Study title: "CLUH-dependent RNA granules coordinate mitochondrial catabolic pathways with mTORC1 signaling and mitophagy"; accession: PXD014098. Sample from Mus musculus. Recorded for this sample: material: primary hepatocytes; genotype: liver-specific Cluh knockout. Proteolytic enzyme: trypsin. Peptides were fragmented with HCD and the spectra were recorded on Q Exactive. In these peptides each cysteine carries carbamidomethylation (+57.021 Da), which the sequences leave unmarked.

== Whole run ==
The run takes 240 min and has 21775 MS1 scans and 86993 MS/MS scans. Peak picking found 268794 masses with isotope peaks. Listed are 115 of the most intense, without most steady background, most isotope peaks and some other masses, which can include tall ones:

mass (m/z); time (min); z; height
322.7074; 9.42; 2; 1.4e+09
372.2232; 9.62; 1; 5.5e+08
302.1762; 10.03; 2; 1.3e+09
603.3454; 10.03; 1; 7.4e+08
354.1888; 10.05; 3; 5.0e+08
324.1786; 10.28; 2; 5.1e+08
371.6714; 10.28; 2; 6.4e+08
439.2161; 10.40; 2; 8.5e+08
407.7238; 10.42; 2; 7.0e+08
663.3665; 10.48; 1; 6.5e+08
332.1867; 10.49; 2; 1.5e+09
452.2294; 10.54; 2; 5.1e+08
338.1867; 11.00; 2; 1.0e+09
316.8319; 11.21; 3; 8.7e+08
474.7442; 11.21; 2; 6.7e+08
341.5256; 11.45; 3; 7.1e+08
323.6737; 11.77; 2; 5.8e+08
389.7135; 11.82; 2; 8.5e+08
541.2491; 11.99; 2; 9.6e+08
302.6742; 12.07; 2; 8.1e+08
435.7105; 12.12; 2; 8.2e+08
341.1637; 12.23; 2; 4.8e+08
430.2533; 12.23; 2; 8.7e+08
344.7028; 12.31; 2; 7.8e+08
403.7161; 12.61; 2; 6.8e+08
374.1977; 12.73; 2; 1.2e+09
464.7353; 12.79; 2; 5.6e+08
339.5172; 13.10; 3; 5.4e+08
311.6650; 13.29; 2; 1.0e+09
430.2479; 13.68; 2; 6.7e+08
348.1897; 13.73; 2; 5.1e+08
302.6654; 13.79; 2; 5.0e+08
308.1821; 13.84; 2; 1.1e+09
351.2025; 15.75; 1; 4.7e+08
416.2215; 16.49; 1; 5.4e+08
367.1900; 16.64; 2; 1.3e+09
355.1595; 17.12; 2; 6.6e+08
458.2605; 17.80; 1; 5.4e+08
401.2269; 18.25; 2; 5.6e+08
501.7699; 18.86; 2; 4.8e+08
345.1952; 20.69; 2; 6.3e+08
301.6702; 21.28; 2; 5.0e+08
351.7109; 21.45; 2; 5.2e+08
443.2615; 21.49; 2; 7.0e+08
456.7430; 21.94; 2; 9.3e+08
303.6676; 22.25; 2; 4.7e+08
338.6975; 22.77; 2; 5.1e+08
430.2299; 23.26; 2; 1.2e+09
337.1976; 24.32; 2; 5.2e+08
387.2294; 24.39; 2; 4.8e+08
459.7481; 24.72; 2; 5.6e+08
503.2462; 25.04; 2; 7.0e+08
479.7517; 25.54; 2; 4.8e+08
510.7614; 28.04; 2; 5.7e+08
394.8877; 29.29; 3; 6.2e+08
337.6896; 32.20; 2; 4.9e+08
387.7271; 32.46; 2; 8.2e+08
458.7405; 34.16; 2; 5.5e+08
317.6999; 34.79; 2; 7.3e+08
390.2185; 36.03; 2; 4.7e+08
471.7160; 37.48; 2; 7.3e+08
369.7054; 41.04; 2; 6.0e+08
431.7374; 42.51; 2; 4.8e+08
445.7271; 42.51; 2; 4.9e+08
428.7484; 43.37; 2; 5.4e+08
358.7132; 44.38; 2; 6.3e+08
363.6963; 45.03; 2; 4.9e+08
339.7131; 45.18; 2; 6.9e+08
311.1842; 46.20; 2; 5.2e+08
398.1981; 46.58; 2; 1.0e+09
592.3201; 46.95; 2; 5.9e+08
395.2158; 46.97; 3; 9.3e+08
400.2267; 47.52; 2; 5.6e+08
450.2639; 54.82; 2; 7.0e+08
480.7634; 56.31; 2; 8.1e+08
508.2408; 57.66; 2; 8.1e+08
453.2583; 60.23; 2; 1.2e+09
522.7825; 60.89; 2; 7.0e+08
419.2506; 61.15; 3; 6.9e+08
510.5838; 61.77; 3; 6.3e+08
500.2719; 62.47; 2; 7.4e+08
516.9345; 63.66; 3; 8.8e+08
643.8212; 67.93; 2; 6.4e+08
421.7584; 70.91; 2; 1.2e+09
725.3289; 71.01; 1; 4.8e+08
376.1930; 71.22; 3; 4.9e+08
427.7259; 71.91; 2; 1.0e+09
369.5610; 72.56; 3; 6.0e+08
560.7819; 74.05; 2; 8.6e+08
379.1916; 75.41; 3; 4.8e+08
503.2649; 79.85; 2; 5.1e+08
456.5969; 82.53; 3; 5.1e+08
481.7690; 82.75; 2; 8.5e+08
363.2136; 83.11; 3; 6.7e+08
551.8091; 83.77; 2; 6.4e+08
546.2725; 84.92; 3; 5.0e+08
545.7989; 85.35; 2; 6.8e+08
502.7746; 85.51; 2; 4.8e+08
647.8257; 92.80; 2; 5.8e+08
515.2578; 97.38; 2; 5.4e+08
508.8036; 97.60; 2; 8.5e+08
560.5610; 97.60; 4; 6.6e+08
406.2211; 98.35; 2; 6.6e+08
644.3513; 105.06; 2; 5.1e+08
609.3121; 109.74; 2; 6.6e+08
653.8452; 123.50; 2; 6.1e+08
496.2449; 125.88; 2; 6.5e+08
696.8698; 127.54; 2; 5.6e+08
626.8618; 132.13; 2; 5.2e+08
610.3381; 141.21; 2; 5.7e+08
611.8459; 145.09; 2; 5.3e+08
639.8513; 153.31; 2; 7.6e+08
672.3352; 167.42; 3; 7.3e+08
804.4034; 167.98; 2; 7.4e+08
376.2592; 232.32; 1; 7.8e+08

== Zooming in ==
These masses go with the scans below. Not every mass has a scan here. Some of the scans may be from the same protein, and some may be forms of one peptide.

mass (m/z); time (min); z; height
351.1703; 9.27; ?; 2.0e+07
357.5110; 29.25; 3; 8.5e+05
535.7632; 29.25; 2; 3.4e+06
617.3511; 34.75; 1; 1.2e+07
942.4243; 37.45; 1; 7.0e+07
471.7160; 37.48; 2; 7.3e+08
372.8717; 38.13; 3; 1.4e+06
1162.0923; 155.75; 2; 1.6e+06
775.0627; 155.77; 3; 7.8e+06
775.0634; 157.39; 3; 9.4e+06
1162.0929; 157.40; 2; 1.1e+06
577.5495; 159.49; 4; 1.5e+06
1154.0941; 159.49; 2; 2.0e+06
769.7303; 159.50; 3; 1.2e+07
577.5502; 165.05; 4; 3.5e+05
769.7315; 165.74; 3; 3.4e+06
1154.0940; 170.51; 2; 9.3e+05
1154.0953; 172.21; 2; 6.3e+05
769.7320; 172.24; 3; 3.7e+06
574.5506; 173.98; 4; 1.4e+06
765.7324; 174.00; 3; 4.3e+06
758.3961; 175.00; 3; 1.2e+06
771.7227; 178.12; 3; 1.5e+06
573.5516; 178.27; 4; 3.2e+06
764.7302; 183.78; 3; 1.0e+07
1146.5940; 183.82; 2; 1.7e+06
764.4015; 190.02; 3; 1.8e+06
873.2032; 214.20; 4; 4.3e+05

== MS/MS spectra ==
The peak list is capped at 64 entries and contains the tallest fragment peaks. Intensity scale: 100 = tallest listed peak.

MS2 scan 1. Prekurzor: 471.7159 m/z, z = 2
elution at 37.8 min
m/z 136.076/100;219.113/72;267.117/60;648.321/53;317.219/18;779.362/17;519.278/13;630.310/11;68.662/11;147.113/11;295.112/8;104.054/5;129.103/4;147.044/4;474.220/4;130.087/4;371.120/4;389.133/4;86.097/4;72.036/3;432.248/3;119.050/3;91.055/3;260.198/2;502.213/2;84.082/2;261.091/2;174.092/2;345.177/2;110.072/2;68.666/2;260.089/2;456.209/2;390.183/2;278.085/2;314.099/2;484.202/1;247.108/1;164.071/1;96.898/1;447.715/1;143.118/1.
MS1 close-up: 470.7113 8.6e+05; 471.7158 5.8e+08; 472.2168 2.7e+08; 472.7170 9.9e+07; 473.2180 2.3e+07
Proposed sequence: YMESDGIK, very strong, 99%
Source protein: Carbamoyl-phosphate synthase [ammonia], mitochondrial (Cps1, Q8C196)
What each peak is: 147.113 is y_1 | 260.198 is y_2 | 317.219 is y_3 | 432.248 is y_4 | 519.278 is y_5 | 648.321 is y_6 | 779.362 is y_7 | 390.183 is y_7^2+ | 295.112 is b_2 | 129.103 is y_1-H2O | 130.087 is y_1-NH3 | 630.310 is y_6-H2O | 267.117 is a_2 | 260.089 is int. SDG | 261.091 is int. ME | 389.133 is int. ESDG | 84.082 is imm K-NH3 | 86.097 is imm L/I | 104.054 is imm M | 136.076 is imm Y

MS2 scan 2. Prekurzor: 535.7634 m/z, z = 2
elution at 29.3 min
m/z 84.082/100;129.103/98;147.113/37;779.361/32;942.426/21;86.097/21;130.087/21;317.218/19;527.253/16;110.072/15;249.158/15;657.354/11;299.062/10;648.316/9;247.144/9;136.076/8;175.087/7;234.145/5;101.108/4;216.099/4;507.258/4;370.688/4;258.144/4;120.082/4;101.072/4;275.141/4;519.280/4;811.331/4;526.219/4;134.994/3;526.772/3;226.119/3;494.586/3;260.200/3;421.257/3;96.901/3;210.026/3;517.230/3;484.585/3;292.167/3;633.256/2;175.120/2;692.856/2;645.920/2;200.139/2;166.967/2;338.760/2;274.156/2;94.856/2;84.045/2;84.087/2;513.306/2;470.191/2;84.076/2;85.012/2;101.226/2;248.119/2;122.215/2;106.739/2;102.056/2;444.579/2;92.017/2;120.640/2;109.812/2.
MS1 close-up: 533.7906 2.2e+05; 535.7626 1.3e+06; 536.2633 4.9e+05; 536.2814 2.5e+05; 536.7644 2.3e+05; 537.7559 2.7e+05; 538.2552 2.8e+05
Compared with scan 1, this peptide measures about 128.10 Da heavier. Shared peaks include scan 1's y_1, y_2, y_3, y_5, y_6 and y_7.
Proposed sequence: KYMESDGIK, very strong, 99%
Source protein: Carbamoyl-phosphate synthase [ammonia], mitochondrial (Cps1, Q8C196)
What each peak is: 147.113 is y_1 | 260.200 is y_2 | 317.218 is y_3 | 519.280 is y_5 | 648.316 is y_6 | 779.361 is y_7 | 942.426 is y_8 | 292.167 is b_2 | 811.331 is b_7 | 129.103 is y_1-H2O | 130.087 is y_1-NH3 | 274.156 is b_2-H2O | 275.141 is b_2-NH3 | 101.108 is a_1 | 527.253 is p-NH3^2+ | 84.045 is imm E-H2O | 84.082 is imm K-NH3 | 86.097 is imm L/I | 102.056 is imm E | 136.076 is imm Y

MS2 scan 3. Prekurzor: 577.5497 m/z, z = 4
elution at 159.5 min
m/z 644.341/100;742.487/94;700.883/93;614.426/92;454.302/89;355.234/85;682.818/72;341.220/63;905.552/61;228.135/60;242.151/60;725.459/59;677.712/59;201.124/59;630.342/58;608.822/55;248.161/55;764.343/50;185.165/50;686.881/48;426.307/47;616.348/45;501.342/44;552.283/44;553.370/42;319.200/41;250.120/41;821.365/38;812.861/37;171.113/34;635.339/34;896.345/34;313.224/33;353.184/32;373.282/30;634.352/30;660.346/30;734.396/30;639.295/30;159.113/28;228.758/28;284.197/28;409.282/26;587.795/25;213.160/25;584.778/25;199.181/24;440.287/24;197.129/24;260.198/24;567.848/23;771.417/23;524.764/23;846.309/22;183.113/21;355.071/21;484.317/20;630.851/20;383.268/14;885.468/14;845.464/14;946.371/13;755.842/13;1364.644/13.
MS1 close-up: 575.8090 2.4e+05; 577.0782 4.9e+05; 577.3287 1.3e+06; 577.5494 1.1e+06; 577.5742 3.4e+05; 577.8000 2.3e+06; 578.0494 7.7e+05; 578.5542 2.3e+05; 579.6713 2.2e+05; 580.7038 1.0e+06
Proposed sequence: VAGLLVLNYSNDYNHW[+15.9949]LATK, moderate, 70%
Source protein: Carbamoyl-phosphate synthase [ammonia], mitochondrial (Cps1, Q8C196), if the peptide is right
What each peak is: 248.161 is y_2 | 319.200 is y_3 | 634.352 is y_5 | 771.417 is y_6 | 885.468 is y_7 | 524.764 is y_8^2+ | 639.295 is y_10^2+ | 1364.644 is y_11 | 682.818 is y_11^2+ | 764.343 is y_12^2+ | 821.365 is y_13^2+ | 171.113 is b_2 | 228.135 is b_3 | 341.220 is b_4 | 454.302 is b_5 | 553.370 is b_6 | 616.348 is y_5-H2O | 755.842 is y_12-NH3^2+ | 812.861 is y_13-NH3^2+ | 313.224 is a_4 | 426.307 is a_5 | 242.151 is int. AGL | 284.197 is int. GLL | 355.234 is int. AGLL | 383.268 is int. GLLV | 440.287 is int. LVLN

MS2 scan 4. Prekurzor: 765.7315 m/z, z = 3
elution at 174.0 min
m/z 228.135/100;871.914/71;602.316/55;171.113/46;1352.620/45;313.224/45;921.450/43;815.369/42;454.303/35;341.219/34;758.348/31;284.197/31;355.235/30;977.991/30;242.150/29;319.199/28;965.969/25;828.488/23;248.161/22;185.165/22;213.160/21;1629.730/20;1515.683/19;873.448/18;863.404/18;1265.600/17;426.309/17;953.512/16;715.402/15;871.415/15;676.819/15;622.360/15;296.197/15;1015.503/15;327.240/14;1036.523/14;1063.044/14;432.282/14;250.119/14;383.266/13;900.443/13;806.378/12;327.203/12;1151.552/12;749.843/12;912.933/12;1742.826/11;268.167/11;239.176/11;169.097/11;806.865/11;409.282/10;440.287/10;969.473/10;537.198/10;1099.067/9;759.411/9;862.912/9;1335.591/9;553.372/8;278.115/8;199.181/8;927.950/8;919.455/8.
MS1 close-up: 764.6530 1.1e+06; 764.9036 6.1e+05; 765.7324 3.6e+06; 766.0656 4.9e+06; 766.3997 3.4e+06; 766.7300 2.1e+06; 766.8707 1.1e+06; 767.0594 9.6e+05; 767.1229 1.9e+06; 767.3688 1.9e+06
Proposed sequence: VAGLLVLNYSNDYNHW[+3.9949]LATK, strong, 90%
Source protein: Carbamoyl-phosphate synthase [ammonia], mitochondrial (Cps1, Q8C196)
What each peak is: 248.161 is y_2 | 319.199 is y_3 | 432.282 is y_4 | 622.360 is y_5 | 759.411 is y_6 | 1036.523 is y_8 | 1151.552 is y_9 | 1265.600 is y_10 | 1352.620 is y_11 | 676.819 is y_11^2+ | 1515.683 is y_12 | 758.348 is y_12^2+ | 1629.730 is y_13 | 815.369 is y_13^2+ | 1742.826 is y_14 | 871.914 is y_14^2+ | 921.450 is y_15^2+ | 977.991 is y_16^2+ | 1063.044 is y_18^2+ | 171.113 is b_2 | 228.135 is b_3 | 341.219 is b_4 | 454.303 is b_5 | 553.372 is b_6 | 1335.591 is y_11-NH3 | 749.843 is y_12-NH3^2+ | 806.865 is y_13-NH3^2+ | 862.912 is y_14-H2O^2+ | 863.404 is y_14-NH3^2+ | 912.933 is y_15-NH3^2+ | 969.473 is y_16-NH3^2+ | 1015.503 is b_18-H2O^2+ | 313.224 is a_4 | 426.309 is a_5 | 185.165 is int. LV-CO | 213.160 is int. LV | 242.150 is int. AGL | 250.119 is int. NY-CO | 278.115 is int. NY | 284.197 is int. GLL | 327.203 is int. VLN | 355.235 is int. AGLL | 383.266 is int. GLLV | 440.287 is int. LVLN

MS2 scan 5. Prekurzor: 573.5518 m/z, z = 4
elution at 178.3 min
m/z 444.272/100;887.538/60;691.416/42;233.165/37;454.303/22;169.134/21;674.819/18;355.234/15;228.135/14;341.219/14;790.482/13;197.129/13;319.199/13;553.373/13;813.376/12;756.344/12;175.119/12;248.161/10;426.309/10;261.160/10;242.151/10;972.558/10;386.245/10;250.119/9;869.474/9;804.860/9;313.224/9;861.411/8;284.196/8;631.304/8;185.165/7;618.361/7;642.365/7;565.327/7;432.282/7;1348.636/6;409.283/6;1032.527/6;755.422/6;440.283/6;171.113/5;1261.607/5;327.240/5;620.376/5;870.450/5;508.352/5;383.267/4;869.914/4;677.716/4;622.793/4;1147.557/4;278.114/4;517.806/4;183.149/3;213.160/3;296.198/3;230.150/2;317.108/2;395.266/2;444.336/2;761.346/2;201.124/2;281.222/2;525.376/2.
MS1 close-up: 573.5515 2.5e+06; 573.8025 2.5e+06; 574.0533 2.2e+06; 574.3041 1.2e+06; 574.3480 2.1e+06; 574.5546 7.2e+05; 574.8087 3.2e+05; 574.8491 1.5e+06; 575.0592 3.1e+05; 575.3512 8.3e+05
Against scan 4, the neutral mass is about 3.99 Da lighter. Recurring here: scan 4's b_2, b_3, b_4, b_5, b_6, y_2, y_3 and y_4. Shifted by that mass: scan 4's y_5 to 618.361, y_6 to 755.422, y_8 to 1032.527, y_9 to 1147.557, y_10 to 1261.607.
Proposed sequence: VAGLLVLNYSNDYNHWLATK, very strong, 99%
Source protein: Carbamoyl-phosphate synthase [ammonia], mitochondrial (Cps1, Q8C196)
What each peak is: 248.161 is y_2 | 319.199 is y_3 | 432.282 is y_4 | 618.361 is y_5 | 755.422 is y_6 | 869.474 is y_7 | 1032.527 is y_8 | 1147.557 is y_9 | 1261.607 is y_10 | 631.304 is y_10^2+ | 1348.636 is y_11 | 674.819 is y_11^2+ | 756.344 is y_12^2+ | 813.376 is y_13^2+ | 869.914 is y_14^2+ | 171.113 is b_2 | 228.135 is b_3 | 341.219 is b_4 | 454.303 is b_5 | 553.373 is b_6 | 230.150 is y_2-H2O | 622.793 is y_10-NH3^2+ | 804.860 is y_13-NH3^2+ | 861.411 is y_14-NH3^2+ | 313.224 is a_4 | 426.309 is a_5 | 525.376 is a_6 | 242.151 is int. AGL | 284.196 is int. GLL | 317.108 is int. SND | 355.234 is int. AGLL | 383.267 is int. GLLV

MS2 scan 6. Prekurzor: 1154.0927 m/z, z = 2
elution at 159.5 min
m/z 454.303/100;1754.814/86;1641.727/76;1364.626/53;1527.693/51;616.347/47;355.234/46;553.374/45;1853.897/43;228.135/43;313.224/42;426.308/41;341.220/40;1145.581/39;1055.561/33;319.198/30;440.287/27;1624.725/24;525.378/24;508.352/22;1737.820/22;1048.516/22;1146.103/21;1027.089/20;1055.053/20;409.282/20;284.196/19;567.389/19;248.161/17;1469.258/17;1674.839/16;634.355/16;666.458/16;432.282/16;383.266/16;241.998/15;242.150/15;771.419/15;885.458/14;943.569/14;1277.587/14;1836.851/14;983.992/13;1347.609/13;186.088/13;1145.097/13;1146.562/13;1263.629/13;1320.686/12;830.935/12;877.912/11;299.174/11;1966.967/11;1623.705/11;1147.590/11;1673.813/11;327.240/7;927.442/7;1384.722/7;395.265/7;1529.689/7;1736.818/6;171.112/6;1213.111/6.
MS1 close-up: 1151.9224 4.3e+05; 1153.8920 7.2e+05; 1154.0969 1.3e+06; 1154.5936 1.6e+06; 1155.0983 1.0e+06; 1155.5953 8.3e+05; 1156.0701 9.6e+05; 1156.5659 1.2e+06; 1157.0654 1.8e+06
Relative to scan 5, the neutral mass is about 15.99 Da heavier. Recurring here: scan 5's b_2, b_3, b_4, b_5, b_6, y_2, y_3 and y_4. Moved by the same mass: that scan's y_5 to 634.355, y_6 to 771.419, y_7 to 885.458, y_8 to 1048.516, y_10 to 1277.587.
Proposed sequence: VAGLLVLNYSNDYNHW[+15.9949]LATK, strong, 90%
Source protein: Carbamoyl-phosphate synthase [ammonia], mitochondrial (Cps1, Q8C196)
What each peak is: 248.161 is y_2 | 319.198 is y_3 | 432.282 is y_4 | 634.355 is y_5 | 771.419 is y_6 | 885.458 is y_7 | 1048.516 is y_8 | 1277.587 is y_10 | 1364.626 is y_11 | 1527.693 is y_12 | 1641.727 is y_13 | 1754.814 is y_14 | 877.912 is y_14^2+ | 1853.897 is y_15 | 927.442 is y_15^2+ | 1966.967 is y_16 | 983.992 is y_16^2+ | 171.112 is b_2 | 228.135 is b_3 | 341.220 is b_4 | 454.303 is b_5 | 553.374 is b_6 | 666.458 is b_7 | 943.569 is b_9 | 1673.813 is b_15 | 616.347 is y_5-H2O | 1347.609 is y_11-NH3 | 1623.705 is y_13-H2O | 1624.725 is y_13-NH3 | 1736.818 is y_14-H2O | 1836.851 is y_15-NH3 | 313.224 is a_4 | 426.308 is a_5 | 525.378 is a_6 | 1145.097 is p-H2O^2+ | 1145.581 is p-NH3^2+ | 242.150 is int. AGL | 284.196 is int. GLL | 355.234 is int. AGLL | 383.266 is int. GLLV | 440.287 is int. LVLN

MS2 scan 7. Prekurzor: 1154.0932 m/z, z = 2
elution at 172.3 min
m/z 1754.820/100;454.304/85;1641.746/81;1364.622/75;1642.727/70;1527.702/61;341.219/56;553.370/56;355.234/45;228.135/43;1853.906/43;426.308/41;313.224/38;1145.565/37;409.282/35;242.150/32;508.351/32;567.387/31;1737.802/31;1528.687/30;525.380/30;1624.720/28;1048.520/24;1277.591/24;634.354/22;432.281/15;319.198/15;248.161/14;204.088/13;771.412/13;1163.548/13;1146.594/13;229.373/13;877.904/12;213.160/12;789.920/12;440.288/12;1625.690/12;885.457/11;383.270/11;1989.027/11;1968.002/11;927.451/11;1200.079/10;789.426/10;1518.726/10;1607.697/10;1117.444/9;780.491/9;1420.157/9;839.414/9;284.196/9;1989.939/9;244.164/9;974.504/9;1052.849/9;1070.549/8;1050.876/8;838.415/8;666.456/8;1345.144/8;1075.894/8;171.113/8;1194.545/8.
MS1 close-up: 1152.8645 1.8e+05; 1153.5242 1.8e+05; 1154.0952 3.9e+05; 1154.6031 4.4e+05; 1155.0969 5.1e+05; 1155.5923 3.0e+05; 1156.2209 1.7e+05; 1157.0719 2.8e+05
The same precursor as scan 6, but 13 min later. The peaks in common include scan 6's y_10, y_11, y_12, y_13, y_14, y_14^2+, y_15 and y_15^2+.
Proposed sequence: VAGLLVLNYSNDYNHW[+15.9949]LATK, strong, 90%
Source protein: Carbamoyl-phosphate synthase [ammonia], mitochondrial (Cps1, Q8C196)
What each peak is: 248.161 is y_2 | 319.198 is y_3 | 432.281 is y_4 | 634.354 is y_5 | 771.412 is y_6 | 885.457 is y_7 | 1048.520 is y_8 | 1163.548 is y_9 | 1277.591 is y_10 | 1364.622 is y_11 | 1527.702 is y_12 | 1641.746 is y_13 | 1754.820 is y_14 | 877.904 is y_14^2+ | 1853.906 is y_15 | 927.451 is y_15^2+ | 171.113 is b_2 | 228.135 is b_3 | 341.219 is b_4 | 454.304 is b_5 | 553.370 is b_6 | 666.456 is b_7 | 780.491 is b_8 | 1624.720 is y_13-NH3 | 1737.802 is y_14-NH3 | 313.224 is a_4 | 426.308 is a_5 | 525.380 is a_6 | 1145.565 is p-NH3^2+ | 213.160 is int. LV | 242.150 is int. AGL | 284.196 is int. GLL | 355.234 is int. AGLL | 440.288 is int. LVLN

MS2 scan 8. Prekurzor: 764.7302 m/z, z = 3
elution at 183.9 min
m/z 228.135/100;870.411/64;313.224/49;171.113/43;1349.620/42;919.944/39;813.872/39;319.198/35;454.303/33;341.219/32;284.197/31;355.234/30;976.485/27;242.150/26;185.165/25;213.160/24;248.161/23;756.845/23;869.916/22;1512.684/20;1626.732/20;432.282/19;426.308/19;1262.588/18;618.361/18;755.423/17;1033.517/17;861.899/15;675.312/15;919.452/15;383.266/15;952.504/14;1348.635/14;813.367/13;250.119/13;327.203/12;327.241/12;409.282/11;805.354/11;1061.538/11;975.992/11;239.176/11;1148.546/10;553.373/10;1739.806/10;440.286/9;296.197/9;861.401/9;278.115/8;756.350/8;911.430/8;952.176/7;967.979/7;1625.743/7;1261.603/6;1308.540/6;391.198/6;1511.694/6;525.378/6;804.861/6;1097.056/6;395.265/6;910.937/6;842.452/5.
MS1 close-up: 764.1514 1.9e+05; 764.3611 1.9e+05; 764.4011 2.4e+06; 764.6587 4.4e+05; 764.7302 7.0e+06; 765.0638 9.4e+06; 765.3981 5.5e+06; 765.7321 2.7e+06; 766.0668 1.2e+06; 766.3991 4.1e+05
Against scan 5, the neutral mass is about 0.99 Da heavier. The peaks in common include that scan's b_4, b_5, b_6, y_2, y_3, y_4, y_5 and y_6. Moved by the same mass, divided by the ion's charge: that scan's y_8 to 1033.517, y_9 to 1148.546, y_10 to 1262.588, y_11 to 1349.620, y_11^2+ to 675.312.
Proposed sequence: VAGLLVLNYSNDYN[+0.9840]HWLATK, strong, 95%
Source protein: Carbamoyl-phosphate synthase [ammonia], mitochondrial (Cps1, Q8C196)
What each peak is: 248.161 is y_2 | 319.198 is y_3 | 432.282 is y_4 | 618.361 is y_5 | 755.423 is y_6 | 1033.517 is y_8 | 1148.546 is y_9 | 1262.588 is y_10 | 1349.620 is y_11 | 675.312 is y_11^2+ | 1512.684 is y_12 | 756.845 is y_12^2+ | 1626.732 is y_13 | 813.872 is y_13^2+ | 1739.806 is y_14 | 870.411 is y_14^2+ | 919.944 is y_15^2+ | 976.485 is y_16^2+ | 1061.538 is y_18^2+ | 1097.056 is y_19^2+ | 171.113 is b_2 | 228.135 is b_3 | 341.219 is b_4 | 454.303 is b_5 | 553.373 is b_6 | 804.861 is y_13-H2O^2+ | 805.354 is y_13-NH3^2+ | 861.401 is y_14-H2O^2+ | 861.899 is y_14-NH3^2+ | 910.937 is y_15-H2O^2+ | 911.430 is y_15-NH3^2+ | 967.979 is y_16-NH3^2+ | 313.224 is a_4 | 426.308 is a_5 | 525.378 is a_6 | 185.165 is int. LV-CO | 213.160 is int. LV | 242.150 is int. AGL | 250.119 is int. NY-CO | 278.115 is int. NY | 284.197 is int. GLL | 327.203 is int. VLN | 355.234 is int. AGLL | 383.266 is int. GLLV | 391.198 is int. LNY | 440.286 is int. LVLN

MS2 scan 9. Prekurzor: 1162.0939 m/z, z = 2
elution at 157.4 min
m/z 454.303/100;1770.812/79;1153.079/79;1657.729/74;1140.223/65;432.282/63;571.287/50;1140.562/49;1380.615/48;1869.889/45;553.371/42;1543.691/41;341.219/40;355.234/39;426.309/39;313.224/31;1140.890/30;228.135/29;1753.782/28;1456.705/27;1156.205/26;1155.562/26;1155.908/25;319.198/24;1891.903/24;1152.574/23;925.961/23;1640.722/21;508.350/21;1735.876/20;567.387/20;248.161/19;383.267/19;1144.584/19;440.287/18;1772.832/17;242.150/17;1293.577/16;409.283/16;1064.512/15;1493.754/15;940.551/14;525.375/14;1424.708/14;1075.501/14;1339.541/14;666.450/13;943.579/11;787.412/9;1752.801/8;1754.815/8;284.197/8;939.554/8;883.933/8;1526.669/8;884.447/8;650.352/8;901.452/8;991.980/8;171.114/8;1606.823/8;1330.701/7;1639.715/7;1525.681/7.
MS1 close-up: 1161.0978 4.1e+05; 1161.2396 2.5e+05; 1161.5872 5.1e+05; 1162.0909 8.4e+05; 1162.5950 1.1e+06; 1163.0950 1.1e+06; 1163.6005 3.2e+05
Against scan 5, the neutral mass is about 32.00 Da heavier. Recurring here: that scan's b_2, b_3, b_4, b_5, b_6, y_2, y_3 and y_4. Moved by the same mass: scan 5's y_5 to 650.352, y_6 to 787.412, y_7 to 901.452, y_8 to 1064.512, y_10 to 1293.577.
Proposed sequence: VAGLLVLNYSNDYNHW[+31.9898]LATK, strong, 90%
Source protein: Carbamoyl-phosphate synthase [ammonia], mitochondrial (Cps1, Q8C196)
What each peak is: 248.161 is y_2 | 319.198 is y_3 | 432.282 is y_4 | 650.352 is y_5 | 787.412 is y_6 | 901.452 is y_7 | 1064.512 is y_8 | 1293.577 is y_10 | 1380.615 is y_11 | 1543.691 is y_12 | 1657.729 is y_13 | 1770.812 is y_14 | 1869.889 is y_15 | 991.980 is y_16^2+ | 171.114 is b_2 | 228.135 is b_3 | 341.219 is b_4 | 454.303 is b_5 | 553.371 is b_6 | 666.450 is b_7 | 1891.903 is b_16 | 1525.681 is y_12-H2O | 1526.669 is y_12-NH3 | 1639.715 is y_13-H2O | 1752.801 is y_14-H2O | 1753.782 is y_14-NH3 | 313.224 is a_4 | 426.309 is a_5 | 525.375 is a_6 | 1153.079 is p-H2O^2+ | 242.150 is int. AGL | 284.197 is int. GLL | 355.234 is int. AGLL | 383.267 is int. GLLV | 440.287 is int. LVLN

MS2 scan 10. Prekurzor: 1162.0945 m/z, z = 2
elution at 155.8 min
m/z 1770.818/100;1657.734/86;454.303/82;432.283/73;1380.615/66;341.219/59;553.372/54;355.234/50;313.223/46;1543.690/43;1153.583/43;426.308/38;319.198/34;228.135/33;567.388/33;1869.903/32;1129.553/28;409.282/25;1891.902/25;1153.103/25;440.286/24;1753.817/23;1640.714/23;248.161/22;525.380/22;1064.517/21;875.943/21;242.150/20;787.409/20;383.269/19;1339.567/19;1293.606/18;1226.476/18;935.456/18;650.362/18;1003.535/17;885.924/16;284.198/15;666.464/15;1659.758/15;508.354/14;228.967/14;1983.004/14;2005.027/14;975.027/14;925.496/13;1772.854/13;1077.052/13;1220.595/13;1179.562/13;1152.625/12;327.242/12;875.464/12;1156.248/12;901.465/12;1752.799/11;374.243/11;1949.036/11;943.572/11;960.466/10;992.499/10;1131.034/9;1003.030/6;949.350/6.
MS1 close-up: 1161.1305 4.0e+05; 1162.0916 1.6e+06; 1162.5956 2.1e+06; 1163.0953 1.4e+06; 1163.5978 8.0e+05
Same precursor as scan 9, but 2 min earlier. Shared peaks include that scan's y_6, y_7, y_8, y_11, y_12, y_13, y_14 and y_15.
Proposed sequence: VAGLLVLNYSNDYNHW[+31.9898]LATK, strong, 90%
Source protein: Carbamoyl-phosphate synthase [ammonia], mitochondrial (Cps1, Q8C196)
What each peak is: 248.161 is y_2 | 319.198 is y_3 | 432.283 is y_4 | 650.362 is y_5 | 787.409 is y_6 | 901.465 is y_7 | 1064.517 is y_8 | 1179.562 is y_9 | 1293.606 is y_10 | 1380.615 is y_11 | 1543.690 is y_12 | 1657.734 is y_13 | 1770.818 is y_14 | 885.924 is y_14^2+ | 1869.903 is y_15 | 935.456 is y_15^2+ | 1983.004 is y_16 | 1077.052 is y_18^2+ | 228.135 is b_3 | 341.219 is b_4 | 454.303 is b_5 | 553.372 is b_6 | 666.464 is b_7 | 943.572 is b_9 | 1891.902 is b_16 | 2005.027 is b_17 | 1640.714 is y_13-NH3 | 1752.799 is y_14-H2O | 1753.817 is y_14-NH3 | 313.223 is a_4 | 426.308 is a_5 | 525.380 is a_6 | 1153.103 is p-H2O^2+ | 1153.583 is p-NH3^2+ | 242.150 is int. AGL | 284.198 is int. GLL | 355.234 is int. AGLL | 383.269 is int. GLLV | 440.286 is int. LVLN

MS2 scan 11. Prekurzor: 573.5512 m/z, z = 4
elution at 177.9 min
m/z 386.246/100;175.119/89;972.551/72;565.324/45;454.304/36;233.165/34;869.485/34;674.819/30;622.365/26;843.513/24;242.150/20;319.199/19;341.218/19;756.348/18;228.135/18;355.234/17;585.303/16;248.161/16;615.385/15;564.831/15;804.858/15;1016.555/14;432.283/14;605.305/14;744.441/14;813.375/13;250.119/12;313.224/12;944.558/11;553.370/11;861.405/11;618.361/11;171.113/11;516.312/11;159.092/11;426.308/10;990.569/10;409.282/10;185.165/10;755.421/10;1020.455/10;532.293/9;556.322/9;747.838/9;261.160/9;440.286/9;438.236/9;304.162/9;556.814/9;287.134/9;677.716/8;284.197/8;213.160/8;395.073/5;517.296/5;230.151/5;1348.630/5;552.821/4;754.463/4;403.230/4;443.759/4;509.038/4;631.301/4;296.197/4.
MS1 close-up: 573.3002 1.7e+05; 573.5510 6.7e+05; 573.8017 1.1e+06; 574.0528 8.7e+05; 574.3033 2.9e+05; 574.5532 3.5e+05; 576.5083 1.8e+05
Same precursor as scan 5 and at about the same time. Shared peaks include scan 5's y_4, y_5, y_6, y_10^2+, y_11, y_11^2+, y_12^2+ and y_13^2+.
Proposed sequence: VAGLLVLNYSNDYNHWLATK, very strong, 99%
Source protein: Carbamoyl-phosphate synthase [ammonia], mitochondrial (Cps1, Q8C196)
What each peak is: 248.161 is y_2 | 319.199 is y_3 | 432.283 is y_4 | 618.361 is y_5 | 755.421 is y_6 | 631.301 is y_10^2+ | 1348.630 is y_11 | 674.819 is y_11^2+ | 756.348 is y_12^2+ | 813.375 is y_13^2+ | 171.113 is b_2 | 228.135 is b_3 | 341.218 is b_4 | 454.304 is b_5 | 553.370 is b_6 | 230.151 is y_2-H2O | 747.838 is y_12-NH3^2+ | 804.858 is y_13-NH3^2+ | 861.405 is y_14-NH3^2+ | 313.224 is a_4 | 426.308 is a_5 | 242.150 is int. AGL | 284.197 is int. GLL | 355.234 is int. AGLL | 440.286 is int. LVLN | 159.092 is imm W

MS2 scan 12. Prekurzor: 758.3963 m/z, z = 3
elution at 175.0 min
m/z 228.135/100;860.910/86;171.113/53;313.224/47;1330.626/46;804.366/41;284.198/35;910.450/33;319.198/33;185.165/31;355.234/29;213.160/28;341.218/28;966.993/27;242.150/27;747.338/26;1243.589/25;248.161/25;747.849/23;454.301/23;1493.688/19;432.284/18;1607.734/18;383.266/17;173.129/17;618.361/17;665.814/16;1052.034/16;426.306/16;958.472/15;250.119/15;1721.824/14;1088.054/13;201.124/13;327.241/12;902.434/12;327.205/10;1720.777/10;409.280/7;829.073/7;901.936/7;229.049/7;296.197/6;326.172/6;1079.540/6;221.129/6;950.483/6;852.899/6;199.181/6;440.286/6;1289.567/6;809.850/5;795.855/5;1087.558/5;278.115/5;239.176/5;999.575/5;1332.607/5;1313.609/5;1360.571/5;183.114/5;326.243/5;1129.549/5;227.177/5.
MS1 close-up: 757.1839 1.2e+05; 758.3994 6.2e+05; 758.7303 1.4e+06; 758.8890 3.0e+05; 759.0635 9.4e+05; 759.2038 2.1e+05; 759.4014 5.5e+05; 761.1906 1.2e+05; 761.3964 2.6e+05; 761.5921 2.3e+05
Compared with scan 11, the neutral mass is about 18.01 Da lighter. The peaks in common include that scan's b_2, b_3, b_4, b_5, y_2, y_3, y_4 and y_5. Moved by the same mass, divided by the ion's charge: that scan's y_11 to 1330.626, y_11^2+ to 665.814, y_12^2+ to 747.338, y_13^2+ to 804.366.
Proposed sequence: VAGLLVLNYSND[-18.0106]YNHWLATK, strong, 85%
Source protein: Carbamoyl-phosphate synthase [ammonia], mitochondrial (Cps1, Q8C196)
What each peak is: 248.161 is y_2 | 319.198 is y_3 | 432.284 is y_4 | 618.361 is y_5 | 1129.549 is y_9 | 1243.589 is y_10 | 1330.626 is y_11 | 665.814 is y_11^2+ | 1493.688 is y_12 | 747.338 is y_12^2+ | 1607.734 is y_13 | 804.366 is y_13^2+ | 860.910 is y_14^2+ | 910.450 is y_15^2+ | 966.993 is y_16^2+ | 1052.034 is y_18^2+ | 1087.558 is y_19^2+ | 171.113 is b_2 | 228.135 is b_3 | 341.218 is b_4 | 454.301 is b_5 | 1313.609 is y_11-NH3 | 795.855 is y_13-NH3^2+ | 901.936 is y_15-NH3^2+ | 958.472 is y_16-NH3^2+ | 313.224 is a_4 | 426.306 is a_5 | 185.165 is int. LV-CO | 199.181 is int. LL-CO | 213.160 is int. LV | 227.177 is int. LL | 242.150 is int. AGL | 250.119 is int. NY-CO | 278.115 is int. NY | 284.198 is int. GLL | 326.243 is int. LLV | 327.205 is int. VLN | 355.234 is int. AGLL | 383.266 is int. GLLV | 440.286 is int. LVLN | 902.434 is y_15-NH3^2+ iso1 | 1088.054 is y_19^2+ iso1

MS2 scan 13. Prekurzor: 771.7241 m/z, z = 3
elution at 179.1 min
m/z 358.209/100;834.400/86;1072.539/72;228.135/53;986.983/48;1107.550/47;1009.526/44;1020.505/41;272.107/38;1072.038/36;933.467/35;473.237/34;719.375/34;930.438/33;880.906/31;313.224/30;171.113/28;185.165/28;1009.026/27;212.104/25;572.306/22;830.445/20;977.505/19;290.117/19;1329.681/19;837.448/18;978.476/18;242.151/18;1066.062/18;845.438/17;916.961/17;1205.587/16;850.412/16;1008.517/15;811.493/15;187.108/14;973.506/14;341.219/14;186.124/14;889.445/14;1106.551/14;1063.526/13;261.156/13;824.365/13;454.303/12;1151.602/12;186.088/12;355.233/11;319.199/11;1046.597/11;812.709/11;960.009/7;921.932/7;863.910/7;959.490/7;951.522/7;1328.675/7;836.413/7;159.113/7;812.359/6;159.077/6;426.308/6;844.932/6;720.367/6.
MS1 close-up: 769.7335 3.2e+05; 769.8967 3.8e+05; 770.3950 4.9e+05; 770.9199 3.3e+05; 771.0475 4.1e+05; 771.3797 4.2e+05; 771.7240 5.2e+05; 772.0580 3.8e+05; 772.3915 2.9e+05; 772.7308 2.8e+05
Proposed sequence: VAGLLVLNYSNDYNHWLATK with a sodium ion in place of a proton (+21.982 Da) (unlocalised), weak, 40%
Source protein: Carbamoyl-phosphate synthase [ammonia], mitochondrial (Cps1, Q8C196), if the peptide is right
What each peak is: 319.199 is y_3 | 824.365 is y_13^2+ | 880.906 is y_14^2+ | 930.438 is y_15^2+ | 986.983 is y_16^2+ | 1072.038 is y_18^2+ | 1107.550 is y_19^2+ | 171.113 is b_2 | 228.135 is b_3 | 341.219 is b_4 | 454.303 is b_5 | 921.932 is y_15-NH3^2+ | 978.476 is y_16-NH3^2+ | 1063.526 is y_18-NH3^2+ | 313.224 is a_4 | 426.308 is a_5 | 242.151 is int. AGL | 355.233 is int. AGLL | 1072.539 is y_18^2+ iso1

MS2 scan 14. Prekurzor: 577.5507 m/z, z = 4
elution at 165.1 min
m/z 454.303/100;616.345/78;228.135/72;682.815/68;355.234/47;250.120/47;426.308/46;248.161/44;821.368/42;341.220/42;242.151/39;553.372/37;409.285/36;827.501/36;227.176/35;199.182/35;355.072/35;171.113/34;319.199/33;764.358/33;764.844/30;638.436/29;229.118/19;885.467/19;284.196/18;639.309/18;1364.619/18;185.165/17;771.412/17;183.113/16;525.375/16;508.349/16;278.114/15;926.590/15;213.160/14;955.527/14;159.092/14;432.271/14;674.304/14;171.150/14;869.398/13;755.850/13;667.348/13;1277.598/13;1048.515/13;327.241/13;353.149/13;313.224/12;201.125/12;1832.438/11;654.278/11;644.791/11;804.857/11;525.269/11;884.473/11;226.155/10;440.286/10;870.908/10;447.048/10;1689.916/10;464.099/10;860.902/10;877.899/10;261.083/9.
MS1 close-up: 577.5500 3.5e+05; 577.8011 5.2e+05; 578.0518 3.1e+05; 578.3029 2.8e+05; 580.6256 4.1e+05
The same neutral mass as scan 7, in a different charge state, but 7 min earlier. Recurring here: scan 7's y_2, y_3, y_6, y_7, y_8, y_10, y_11 and y_14^2+.
Proposed sequence: VAGLLVLNYSNDYNHW[+15.9949]LATK, moderate, 65% / VAGLLVLNYSNDYNH[+15.9949]WLATK, very weak, 10%
Source protein: Carbamoyl-phosphate synthase [ammonia], mitochondrial (Cps1, Q8C196), if the peptide is right
What each peak is (first sequence): 248.161 is y_2 | 319.199 is y_3 | 771.412 is y_6 | 885.467 is y_7 | 1048.515 is y_8 | 1277.598 is y_10 | 639.309 is y_10^2+ | 1364.619 is y_11 | 682.815 is y_11^2+ | 764.358 is y_12^2+ | 821.368 is y_13^2+ | 877.899 is y_14^2+ | 171.113 is b_2 | 228.135 is b_3 | 341.220 is b_4 | 454.303 is b_5 | 553.372 is b_6 | 616.345 is y_5-H2O | 674.304 is y_11-NH3^2+ | 869.398 is y_14-NH3^2+ | 313.224 is a_4 | 426.308 is a_5 | 525.375 is a_6 | 185.165 is int. LV-CO | 199.182 is int. LL-CO | 213.160 is int. LV | 227.176 is int. LL | 242.151 is int. AGL | 250.120 is int. NY-CO | 278.114 is int. NY | 284.196 is int. GLL | 355.234 is int. AGLL | 440.286 is int. LVLN | 159.092 is imm W

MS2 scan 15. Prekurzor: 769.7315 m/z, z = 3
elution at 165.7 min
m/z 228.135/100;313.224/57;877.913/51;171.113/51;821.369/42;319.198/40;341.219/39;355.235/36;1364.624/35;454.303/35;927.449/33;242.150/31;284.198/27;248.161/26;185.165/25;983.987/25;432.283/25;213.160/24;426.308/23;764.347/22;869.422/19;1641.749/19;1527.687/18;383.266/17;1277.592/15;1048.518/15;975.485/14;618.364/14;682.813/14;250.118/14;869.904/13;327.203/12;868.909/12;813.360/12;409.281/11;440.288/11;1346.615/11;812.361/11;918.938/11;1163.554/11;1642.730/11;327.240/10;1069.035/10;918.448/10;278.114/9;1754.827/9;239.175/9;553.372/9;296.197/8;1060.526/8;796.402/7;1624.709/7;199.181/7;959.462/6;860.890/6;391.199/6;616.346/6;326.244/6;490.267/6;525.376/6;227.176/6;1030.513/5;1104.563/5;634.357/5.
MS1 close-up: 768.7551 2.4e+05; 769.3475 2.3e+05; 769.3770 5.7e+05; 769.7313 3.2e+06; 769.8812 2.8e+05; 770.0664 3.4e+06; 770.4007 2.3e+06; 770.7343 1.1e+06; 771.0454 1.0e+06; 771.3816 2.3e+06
Same neutral mass as scan 7, in a different charge state, but 7 min earlier. Recurring here: that scan's y_9, y_10, y_11, y_12, y_13, y_14, y_14^2+ and y_15^2+.
Proposed sequence: VAGLLVLNYSNDYNHW[+15.9949]LATK, weak, 60% / VAGLLVLNYSNDYNH[+15.9949]WLATK, very weak, 10%
Source protein: Carbamoyl-phosphate synthase [ammonia], mitochondrial (Cps1, Q8C196), if the peptide is right
What each peak is (first sequence): 248.161 is y_2 | 319.198 is y_3 | 432.283 is y_4 | 634.357 is y_5 | 1048.518 is y_8 | 1163.554 is y_9 | 1277.592 is y_10 | 1364.624 is y_11 | 682.813 is y_11^2+ | 1527.687 is y_12 | 764.347 is y_12^2+ | 1641.749 is y_13 | 821.369 is y_13^2+ | 1754.827 is y_14 | 877.913 is y_14^2+ | 927.449 is y_15^2+ | 983.987 is y_16^2+ | 1069.035 is y_18^2+ | 1104.563 is y_19^2+ | 171.113 is b_2 | 228.135 is b_3 | 341.219 is b_4 | 454.303 is b_5 | 553.372 is b_6 | 1030.513 is b_18^2+ | 616.346 is y_5-H2O | 1346.615 is y_11-H2O | 1624.709 is y_13-NH3 | 812.361 is y_13-H2O^2+ | 868.909 is y_14-H2O^2+ | 918.448 is y_15-H2O^2+ | 918.938 is y_15-NH3^2+ | 975.485 is y_16-NH3^2+ | 1060.526 is y_18-NH3^2+ | 313.224 is a_4 | 426.308 is a_5 | 525.376 is a_6 | 185.165 is int. LV-CO | 199.181 is int. LL-CO | 213.160 is int. LV | 227.176 is int. LL | 242.150 is int. AGL | 250.118 is int. NY-CO | 278.114 is int. NY | 284.198 is int. GLL | 326.244 is int. LLV | 327.203 is int. VLN | 355.235 is int. AGLL | 383.266 is int. GLLV | 391.199 is int. LNY | 440.288 is int. LVLN | 490.267 is int. VLNY

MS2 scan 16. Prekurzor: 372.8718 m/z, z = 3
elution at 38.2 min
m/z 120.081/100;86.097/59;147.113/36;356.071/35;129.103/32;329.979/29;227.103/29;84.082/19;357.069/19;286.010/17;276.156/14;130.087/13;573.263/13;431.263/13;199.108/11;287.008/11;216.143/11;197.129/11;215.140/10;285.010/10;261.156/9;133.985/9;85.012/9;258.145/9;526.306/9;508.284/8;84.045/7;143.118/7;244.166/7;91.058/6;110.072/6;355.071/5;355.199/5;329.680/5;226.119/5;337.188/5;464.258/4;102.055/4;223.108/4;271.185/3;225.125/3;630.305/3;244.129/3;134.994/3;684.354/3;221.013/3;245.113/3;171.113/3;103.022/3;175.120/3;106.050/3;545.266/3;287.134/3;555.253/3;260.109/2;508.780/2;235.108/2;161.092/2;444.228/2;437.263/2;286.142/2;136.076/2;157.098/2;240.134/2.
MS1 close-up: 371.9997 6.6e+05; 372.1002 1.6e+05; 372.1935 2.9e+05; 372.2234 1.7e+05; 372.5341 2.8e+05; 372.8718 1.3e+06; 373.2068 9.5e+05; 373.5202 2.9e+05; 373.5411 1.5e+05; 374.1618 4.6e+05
Proposed sequence: TARDELGLNK, very strong, 99%
Source protein: Carbamoyl-phosphate synthase [ammonia], mitochondrial (Cps1, Q8C196)
What each peak is: 147.113 is y_1 | 261.156 is y_2 | 431.263 is y_4 | 508.284 is y_9^2+ | 573.263 is b_5 | 287.134 is b_5^2+ | 129.103 is y_1-H2O | 130.087 is y_1-NH3 | 244.129 is y_2-NH3 | 555.253 is b_5-H2O | 545.266 is a_5 | 84.045 is imm E-H2O | 84.082 is imm K-NH3 | 86.097 is imm L/I | 102.055 is imm E

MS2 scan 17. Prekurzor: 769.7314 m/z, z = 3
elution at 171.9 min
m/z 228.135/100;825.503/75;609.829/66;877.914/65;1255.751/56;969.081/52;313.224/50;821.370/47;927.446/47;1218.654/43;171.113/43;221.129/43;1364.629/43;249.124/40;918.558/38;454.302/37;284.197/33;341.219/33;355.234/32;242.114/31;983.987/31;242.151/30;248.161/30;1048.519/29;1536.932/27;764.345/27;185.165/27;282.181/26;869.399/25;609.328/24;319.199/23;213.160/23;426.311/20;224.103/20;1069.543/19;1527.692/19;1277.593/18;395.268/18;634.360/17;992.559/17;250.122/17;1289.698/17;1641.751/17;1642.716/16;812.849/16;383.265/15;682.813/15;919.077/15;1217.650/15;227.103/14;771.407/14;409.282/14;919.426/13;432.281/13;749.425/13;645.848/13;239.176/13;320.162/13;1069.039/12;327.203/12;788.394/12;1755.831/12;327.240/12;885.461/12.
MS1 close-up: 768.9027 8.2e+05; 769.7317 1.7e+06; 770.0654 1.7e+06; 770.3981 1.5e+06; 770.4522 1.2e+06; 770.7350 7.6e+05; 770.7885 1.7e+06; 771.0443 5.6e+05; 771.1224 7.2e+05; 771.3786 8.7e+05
Same neutral mass as scan 7, at another charge and at about the same time. The peaks in common include scan 7's y_7, y_8, y_10, y_11, y_12, y_13, y_14^2+ and y_15^2+.
Proposed sequence: VAGLLVLNYSNDYNHW[+15.9949]LATK, strong, 90%
Source protein: Carbamoyl-phosphate synthase [ammonia], mitochondrial (Cps1, Q8C196)
What each peak is: 248.161 is y_2 | 319.199 is y_3 | 432.281 is y_4 | 634.360 is y_5 | 771.407 is y_6 | 885.461 is y_7 | 1048.519 is y_8 | 1277.593 is y_10 | 1364.629 is y_11 | 682.813 is y_11^2+ | 1527.692 is y_12 | 764.345 is y_12^2+ | 1641.751 is y_13 | 821.370 is y_13^2+ | 877.914 is y_14^2+ | 927.446 is y_15^2+ | 983.987 is y_16^2+ | 1069.039 is y_18^2+ | 171.113 is b_2 | 228.135 is b_3 | 341.219 is b_4 | 454.302 is b_5 | 812.849 is y_13-NH3^2+ | 869.399 is y_14-NH3^2+ | 313.224 is a_4 | 426.311 is a_5 | 185.165 is int. LV-CO | 213.160 is int. LV | 242.151 is int. AGL | 284.197 is int. GLL | 327.203 is int. VLN | 355.234 is int. AGLL | 383.265 is int. GLLV | 1069.543 is y_18^2+ iso1

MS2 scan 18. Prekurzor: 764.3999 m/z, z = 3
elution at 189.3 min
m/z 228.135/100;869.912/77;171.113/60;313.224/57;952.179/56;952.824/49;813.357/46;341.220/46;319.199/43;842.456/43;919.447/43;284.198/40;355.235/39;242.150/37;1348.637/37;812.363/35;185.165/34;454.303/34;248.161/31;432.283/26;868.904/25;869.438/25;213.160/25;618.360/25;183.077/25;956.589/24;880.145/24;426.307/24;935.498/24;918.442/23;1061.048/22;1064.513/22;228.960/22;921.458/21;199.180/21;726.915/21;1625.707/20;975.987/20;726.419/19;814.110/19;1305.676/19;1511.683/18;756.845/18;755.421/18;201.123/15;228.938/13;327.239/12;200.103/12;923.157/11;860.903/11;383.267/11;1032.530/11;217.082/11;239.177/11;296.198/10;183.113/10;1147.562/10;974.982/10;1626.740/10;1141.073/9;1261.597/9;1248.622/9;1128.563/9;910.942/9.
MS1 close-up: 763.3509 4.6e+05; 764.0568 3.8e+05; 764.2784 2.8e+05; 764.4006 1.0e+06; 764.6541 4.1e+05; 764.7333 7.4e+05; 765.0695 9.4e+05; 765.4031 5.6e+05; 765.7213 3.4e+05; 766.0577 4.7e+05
Same neutral mass as scan 5, at another charge, but 11 min later. Shared peaks include scan 5's y_4, y_5, y_6, y_8, y_9, y_10, y_11 and y_14^2+.
Proposed sequence: VAGLLVLNYSNDYNHWLATK, very strong, 99%
Source protein: Carbamoyl-phosphate synthase [ammonia], mitochondrial (Cps1, Q8C196)
What each peak is: 248.161 is y_2 | 319.199 is y_3 | 432.283 is y_4 | 618.360 is y_5 | 755.421 is y_6 | 1032.530 is y_8 | 1147.562 is y_9 | 1261.597 is y_10 | 1348.637 is y_11 | 1511.683 is y_12 | 869.912 is y_14^2+ | 919.447 is y_15^2+ | 975.987 is y_16^2+ | 1061.048 is y_18^2+ | 171.113 is b_2 | 228.135 is b_3 | 341.220 is b_4 | 454.303 is b_5 | 860.903 is y_14-H2O^2+ | 910.942 is y_15-NH3^2+ | 921.458 is b_16-H2O^2+ | 1064.513 is b_19-NH3^2+ | 313.224 is a_4 | 426.307 is a_5 | 185.165 is int. LV-CO | 213.160 is int. LV | 242.150 is int. AGL | 284.198 is int. GLL | 355.235 is int. AGLL | 383.267 is int. GLLV

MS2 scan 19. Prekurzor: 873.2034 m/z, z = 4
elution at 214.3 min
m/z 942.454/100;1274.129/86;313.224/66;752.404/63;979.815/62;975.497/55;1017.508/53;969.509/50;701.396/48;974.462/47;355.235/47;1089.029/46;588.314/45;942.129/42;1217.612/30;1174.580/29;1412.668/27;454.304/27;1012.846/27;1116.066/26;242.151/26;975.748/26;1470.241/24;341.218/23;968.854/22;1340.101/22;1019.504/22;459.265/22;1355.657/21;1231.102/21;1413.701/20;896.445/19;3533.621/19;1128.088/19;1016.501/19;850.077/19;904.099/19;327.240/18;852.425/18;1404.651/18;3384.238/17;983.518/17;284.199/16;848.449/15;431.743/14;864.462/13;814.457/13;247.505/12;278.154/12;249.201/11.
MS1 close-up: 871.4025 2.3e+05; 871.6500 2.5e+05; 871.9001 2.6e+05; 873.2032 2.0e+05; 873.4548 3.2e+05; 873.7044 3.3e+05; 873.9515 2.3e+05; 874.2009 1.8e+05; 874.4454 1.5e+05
Compared with scan 5, the neutral mass is about 1198.61 Da heavier. The peaks in common include scan 5's b_4 and b_5. Shifted by that mass, divided by the ion's charge: scan 5's y_11^2+ to 1274.129 (y_21^2+ here), y_12^2+ to 1355.657 (y_22^2+ here), y_13^2+ to 1412.668 (y_23^2+ here).
Proposed sequence: VAGLLVLNYSNDYNHWLATKSLGQWLQEEK, strong, 90%
Source protein: Carbamoyl-phosphate synthase [ammonia], mitochondrial (Cps1, Q8C196)
What each peak is: 1017.508 is y_8 | 1217.612 is y_10 | 1116.066 is y_18^2+ | 1274.129 is y_21^2+ | 1355.657 is y_22^2+ | 904.099 is y_22^3+ | 1412.668 is y_23^2+ | 942.129 is y_23^3+ | 979.815 is y_24^3+ | 1012.846 is y_25^3+ | 341.218 is b_4 | 454.304 is b_5 | 942.454 is y_7-H2O | 1128.088 is b_20-H2O^2+ | 1413.701 is b_25-H2O^2+ | 1470.241 is b_26-H2O^2+ | 313.224 is a_4 | 242.151 is int. AGL | 284.199 is int. GLL | 355.235 is int. AGLL

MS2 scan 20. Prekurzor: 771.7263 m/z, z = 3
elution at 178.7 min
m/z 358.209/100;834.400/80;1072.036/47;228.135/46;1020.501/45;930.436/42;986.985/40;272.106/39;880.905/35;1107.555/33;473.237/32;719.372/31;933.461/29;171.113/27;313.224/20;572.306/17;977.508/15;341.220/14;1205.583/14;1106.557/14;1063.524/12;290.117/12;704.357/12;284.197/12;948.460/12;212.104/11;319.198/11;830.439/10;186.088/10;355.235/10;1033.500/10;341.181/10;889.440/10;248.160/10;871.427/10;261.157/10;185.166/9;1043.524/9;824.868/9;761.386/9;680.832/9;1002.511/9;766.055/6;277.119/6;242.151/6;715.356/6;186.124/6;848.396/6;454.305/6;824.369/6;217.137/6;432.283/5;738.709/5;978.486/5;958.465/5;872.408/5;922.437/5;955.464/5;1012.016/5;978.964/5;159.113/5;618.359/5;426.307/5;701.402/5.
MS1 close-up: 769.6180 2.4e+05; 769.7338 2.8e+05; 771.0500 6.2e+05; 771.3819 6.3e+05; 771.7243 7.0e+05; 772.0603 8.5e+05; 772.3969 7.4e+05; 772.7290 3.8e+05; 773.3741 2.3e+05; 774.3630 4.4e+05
Compared with scan 5, this peptide measures about 21.98 Da heavier. The peaks in common include that scan's b_2, b_3, b_4, b_5, y_2, y_3, y_4 and y_5. Shifted by that mass, divided by the ion's charge: that scan's y_13^2+ to 824.369, y_14^2+ to 880.905.
Proposed sequence: VAGLLVLNYSNDYNHWLATK plus a sodium ion in place of a proton (+21.982 Da), site not determined, strong, 90%
Source protein: Carbamoyl-phosphate synthase [ammonia], mitochondrial (Cps1, Q8C196)
What each peak is: 248.160 is y_2 | 319.198 is y_3 | 432.283 is y_4 | 618.359 is y_5 | 824.369 is y_13^2+ | 880.905 is y_14^2+ | 930.436 is y_15^2+ | 986.985 is y_16^2+ | 1043.524 is y_17^2+ | 1072.036 is y_18^2+ | 1107.555 is y_19^2+ | 738.709 is y_19^3+ | 171.113 is b_2 | 228.135 is b_3 | 341.220 is b_4 | 454.305 is b_5 | 1033.500 is b_18^2+ | 1063.524 is y_18-NH3^2+ | 313.224 is a_4 | 426.307 is a_5 | 766.055 is p-NH3^3+ | 242.151 is int. AGL | 284.197 is int. GLL | 355.235 is int. AGLL | 824.868 is y_13^2+ iso1

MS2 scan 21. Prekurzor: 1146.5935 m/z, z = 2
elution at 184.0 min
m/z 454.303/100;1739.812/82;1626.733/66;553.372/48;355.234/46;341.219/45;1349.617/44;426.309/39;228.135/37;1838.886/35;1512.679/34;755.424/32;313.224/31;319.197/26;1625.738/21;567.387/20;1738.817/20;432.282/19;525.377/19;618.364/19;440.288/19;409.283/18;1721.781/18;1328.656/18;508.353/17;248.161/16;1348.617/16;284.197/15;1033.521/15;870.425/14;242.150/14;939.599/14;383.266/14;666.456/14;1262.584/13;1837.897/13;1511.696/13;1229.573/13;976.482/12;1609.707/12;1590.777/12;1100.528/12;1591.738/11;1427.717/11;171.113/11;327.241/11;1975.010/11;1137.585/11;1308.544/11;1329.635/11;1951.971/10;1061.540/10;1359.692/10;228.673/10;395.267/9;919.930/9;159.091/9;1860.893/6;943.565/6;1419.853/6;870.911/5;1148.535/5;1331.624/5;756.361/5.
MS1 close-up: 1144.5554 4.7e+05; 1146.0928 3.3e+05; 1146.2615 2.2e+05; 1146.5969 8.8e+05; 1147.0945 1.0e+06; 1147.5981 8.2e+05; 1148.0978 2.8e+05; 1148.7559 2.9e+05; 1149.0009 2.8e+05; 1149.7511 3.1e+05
Same neutral mass as scan 8, in a different charge state and at about the same time. The peaks in common include scan 8's y_9, y_10, y_11, y_12, y_13, y_14, y_16^2+ and y_18^2+.
Proposed sequence: VAGLLVLNYSNDYN[+0.9840]HWLATK, very strong, 98%
Source protein: Carbamoyl-phosphate synthase [ammonia], mitochondrial (Cps1, Q8C196)
What each peak is: 248.161 is y_2 | 319.197 is y_3 | 432.282 is y_4 | 618.364 is y_5 | 755.424 is y_6 | 1033.521 is y_8 | 1148.535 is y_9 | 1262.584 is y_10 | 1349.617 is y_11 | 1512.679 is y_12 | 1626.733 is y_13 | 1739.812 is y_14 | 1838.886 is y_15 | 1951.971 is y_16 | 976.482 is y_16^2+ | 1061.540 is y_18^2+ | 171.113 is b_2 | 228.135 is b_3 | 341.219 is b_4 | 454.303 is b_5 | 553.372 is b_6 | 666.456 is b_7 | 943.565 is b_9 | 1860.893 is b_16 | 1609.707 is y_13-NH3 | 1721.781 is y_14-H2O | 313.224 is a_4 | 426.309 is a_5 | 525.377 is a_6 | 1137.585 is p-H2O^2+ | 242.150 is int. AGL | 284.197 is int. GLL | 355.234 is int. AGLL | 383.266 is int. GLLV | 440.288 is int. LVLN | 159.091 is imm W

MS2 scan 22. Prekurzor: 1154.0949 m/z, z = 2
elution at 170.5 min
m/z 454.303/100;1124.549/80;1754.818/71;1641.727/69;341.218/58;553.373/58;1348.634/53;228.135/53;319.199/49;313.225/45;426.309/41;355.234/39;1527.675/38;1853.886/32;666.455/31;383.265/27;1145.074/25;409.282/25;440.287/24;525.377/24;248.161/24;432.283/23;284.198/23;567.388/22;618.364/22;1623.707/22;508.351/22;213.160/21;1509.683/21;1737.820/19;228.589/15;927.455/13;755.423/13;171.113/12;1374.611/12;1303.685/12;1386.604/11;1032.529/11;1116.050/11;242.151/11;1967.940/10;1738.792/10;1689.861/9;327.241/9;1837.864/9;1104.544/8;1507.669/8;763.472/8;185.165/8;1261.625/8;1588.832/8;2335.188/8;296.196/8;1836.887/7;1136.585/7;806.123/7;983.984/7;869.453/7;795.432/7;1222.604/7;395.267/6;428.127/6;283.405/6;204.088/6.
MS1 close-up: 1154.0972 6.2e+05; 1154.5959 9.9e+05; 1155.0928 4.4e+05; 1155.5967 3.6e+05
Proposed sequence: no confident match

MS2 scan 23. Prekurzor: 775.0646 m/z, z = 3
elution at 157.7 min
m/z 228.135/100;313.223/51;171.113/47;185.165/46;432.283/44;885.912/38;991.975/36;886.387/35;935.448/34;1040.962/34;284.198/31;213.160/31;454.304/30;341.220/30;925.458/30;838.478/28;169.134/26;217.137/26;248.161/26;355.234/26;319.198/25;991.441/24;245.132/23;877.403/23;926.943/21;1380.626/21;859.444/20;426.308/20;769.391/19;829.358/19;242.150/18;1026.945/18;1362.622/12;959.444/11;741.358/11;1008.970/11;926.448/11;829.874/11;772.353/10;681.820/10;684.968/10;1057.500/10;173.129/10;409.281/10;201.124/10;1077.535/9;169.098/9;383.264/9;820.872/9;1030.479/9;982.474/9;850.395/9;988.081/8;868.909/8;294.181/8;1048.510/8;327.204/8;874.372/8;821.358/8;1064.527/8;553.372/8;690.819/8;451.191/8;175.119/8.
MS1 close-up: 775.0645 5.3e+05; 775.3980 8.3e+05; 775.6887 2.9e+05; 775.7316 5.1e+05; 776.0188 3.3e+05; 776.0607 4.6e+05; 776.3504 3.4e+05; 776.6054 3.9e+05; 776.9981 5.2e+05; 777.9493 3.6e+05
The same neutral mass as scan 9, at another charge and at about the same time. Shared peaks include scan 9's b_5, b_6, y_2, y_3, y_4, y_8, y_11 and y_16^2+.
Proposed sequence: VAGLLVLNYSNDYNHW[+31.9898]LATK, strong, 85%
Source protein: Carbamoyl-phosphate synthase [ammonia], mitochondrial (Cps1, Q8C196)
What each peak is: 248.161 is y_2 | 319.198 is y_3 | 432.283 is y_4 | 1064.527 is y_8 | 1380.626 is y_11 | 690.819 is y_11^2+ | 772.353 is y_12^2+ | 829.358 is y_13^2+ | 885.912 is y_14^2+ | 935.448 is y_15^2+ | 991.975 is y_16^2+ | 1048.510 is y_17^2+ | 171.113 is b_2 | 228.135 is b_3 | 341.220 is b_4 | 454.304 is b_5 | 553.372 is b_6 | 1362.622 is y_11-H2O | 681.820 is y_11-H2O^2+ | 877.403 is y_14-NH3^2+ | 926.448 is y_15-H2O^2+ | 926.943 is y_15-NH3^2+ | 313.223 is a_4 | 426.308 is a_5 | 769.391 is p-NH3^3+ | 185.165 is int. LV-CO | 213.160 is int. LV | 242.150 is int. AGL | 284.198 is int. GLL | 327.204 is int. VLN | 355.234 is int. AGLL | 383.264 is int. GLLV

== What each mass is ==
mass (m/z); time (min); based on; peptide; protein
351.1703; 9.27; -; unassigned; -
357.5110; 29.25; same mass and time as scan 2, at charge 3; KYMESDGIK; Cps1
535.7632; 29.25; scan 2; KYMESDGIK; Cps1
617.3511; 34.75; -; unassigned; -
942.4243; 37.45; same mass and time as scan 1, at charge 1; YMESDGIK; Cps1
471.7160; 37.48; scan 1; YMESDGIK; Cps1
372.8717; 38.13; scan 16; TARDELGLNK; Cps1
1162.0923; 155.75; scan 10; VAGLLVLNYSNDYNHW[+31.9898]LATK; Cps1
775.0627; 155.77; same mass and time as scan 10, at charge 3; VAGLLVLNYSNDYNHW[+31.9898]LATK; Cps1
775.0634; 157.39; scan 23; VAGLLVLNYSNDYNHW[+31.9898]LATK; Cps1
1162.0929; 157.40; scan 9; VAGLLVLNYSNDYNHW[+31.9898]LATK; Cps1
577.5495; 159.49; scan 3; VAGLLVLNYSNDYNHW[+15.9949]LATK (uncertain); Cps1, if the peptide is right
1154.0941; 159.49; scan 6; VAGLLVLNYSNDYNHW[+15.9949]LATK; Cps1
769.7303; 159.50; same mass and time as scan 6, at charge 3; VAGLLVLNYSNDYNHW[+15.9949]LATK; Cps1
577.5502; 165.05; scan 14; VAGLLVLNYSNDYNHW[+15.9949]LATK (uncertain); Cps1, if the peptide is right
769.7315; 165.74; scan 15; VAGLLVLNYSNDYNHW[+15.9949]LATK (uncertain); Cps1, if the peptide is right
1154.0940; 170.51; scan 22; unassigned; -
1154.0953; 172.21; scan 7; VAGLLVLNYSNDYNHW[+15.9949]LATK; Cps1
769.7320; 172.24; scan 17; VAGLLVLNYSNDYNHW[+15.9949]LATK; Cps1
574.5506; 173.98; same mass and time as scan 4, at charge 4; VAGLLVLNYSNDYNHW[+3.9949]LATK; Cps1
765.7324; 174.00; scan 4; VAGLLVLNYSNDYNHW[+3.9949]LATK; Cps1
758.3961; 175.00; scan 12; VAGLLVLNYSND[-18.0106]YNHWLATK; Cps1
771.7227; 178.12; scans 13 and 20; VAGLLVLNYSNDYNHWLATK, carrying a sodium ion in place of a proton (+21.982 Da) at an undetermined site; Cps1
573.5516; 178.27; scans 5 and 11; VAGLLVLNYSNDYNHWLATK; Cps1
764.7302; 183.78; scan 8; VAGLLVLNYSNDYN[+0.9840]HWLATK; Cps1
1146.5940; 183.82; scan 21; VAGLLVLNYSNDYN[+0.9840]HWLATK; Cps1
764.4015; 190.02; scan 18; VAGLLVLNYSNDYNHWLATK; Cps1
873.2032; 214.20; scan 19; VAGLLVLNYSNDYNHWLATKSLGQWLQEEK; Cps1

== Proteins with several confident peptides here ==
- Scans 1, 2, 4, 5, 6, 7, 8, 9, 10, 11, 12, 16, 17, 18, 19, 20, 21 and 23: 5 peptides of Carbamoyl-phosphate synthase [ammonia], mitochondrial (Cps1, Q8C196). These scans cover residues 110-157 of its 1500 residues. Scans 3, 13, 14 and 15 may belong here too.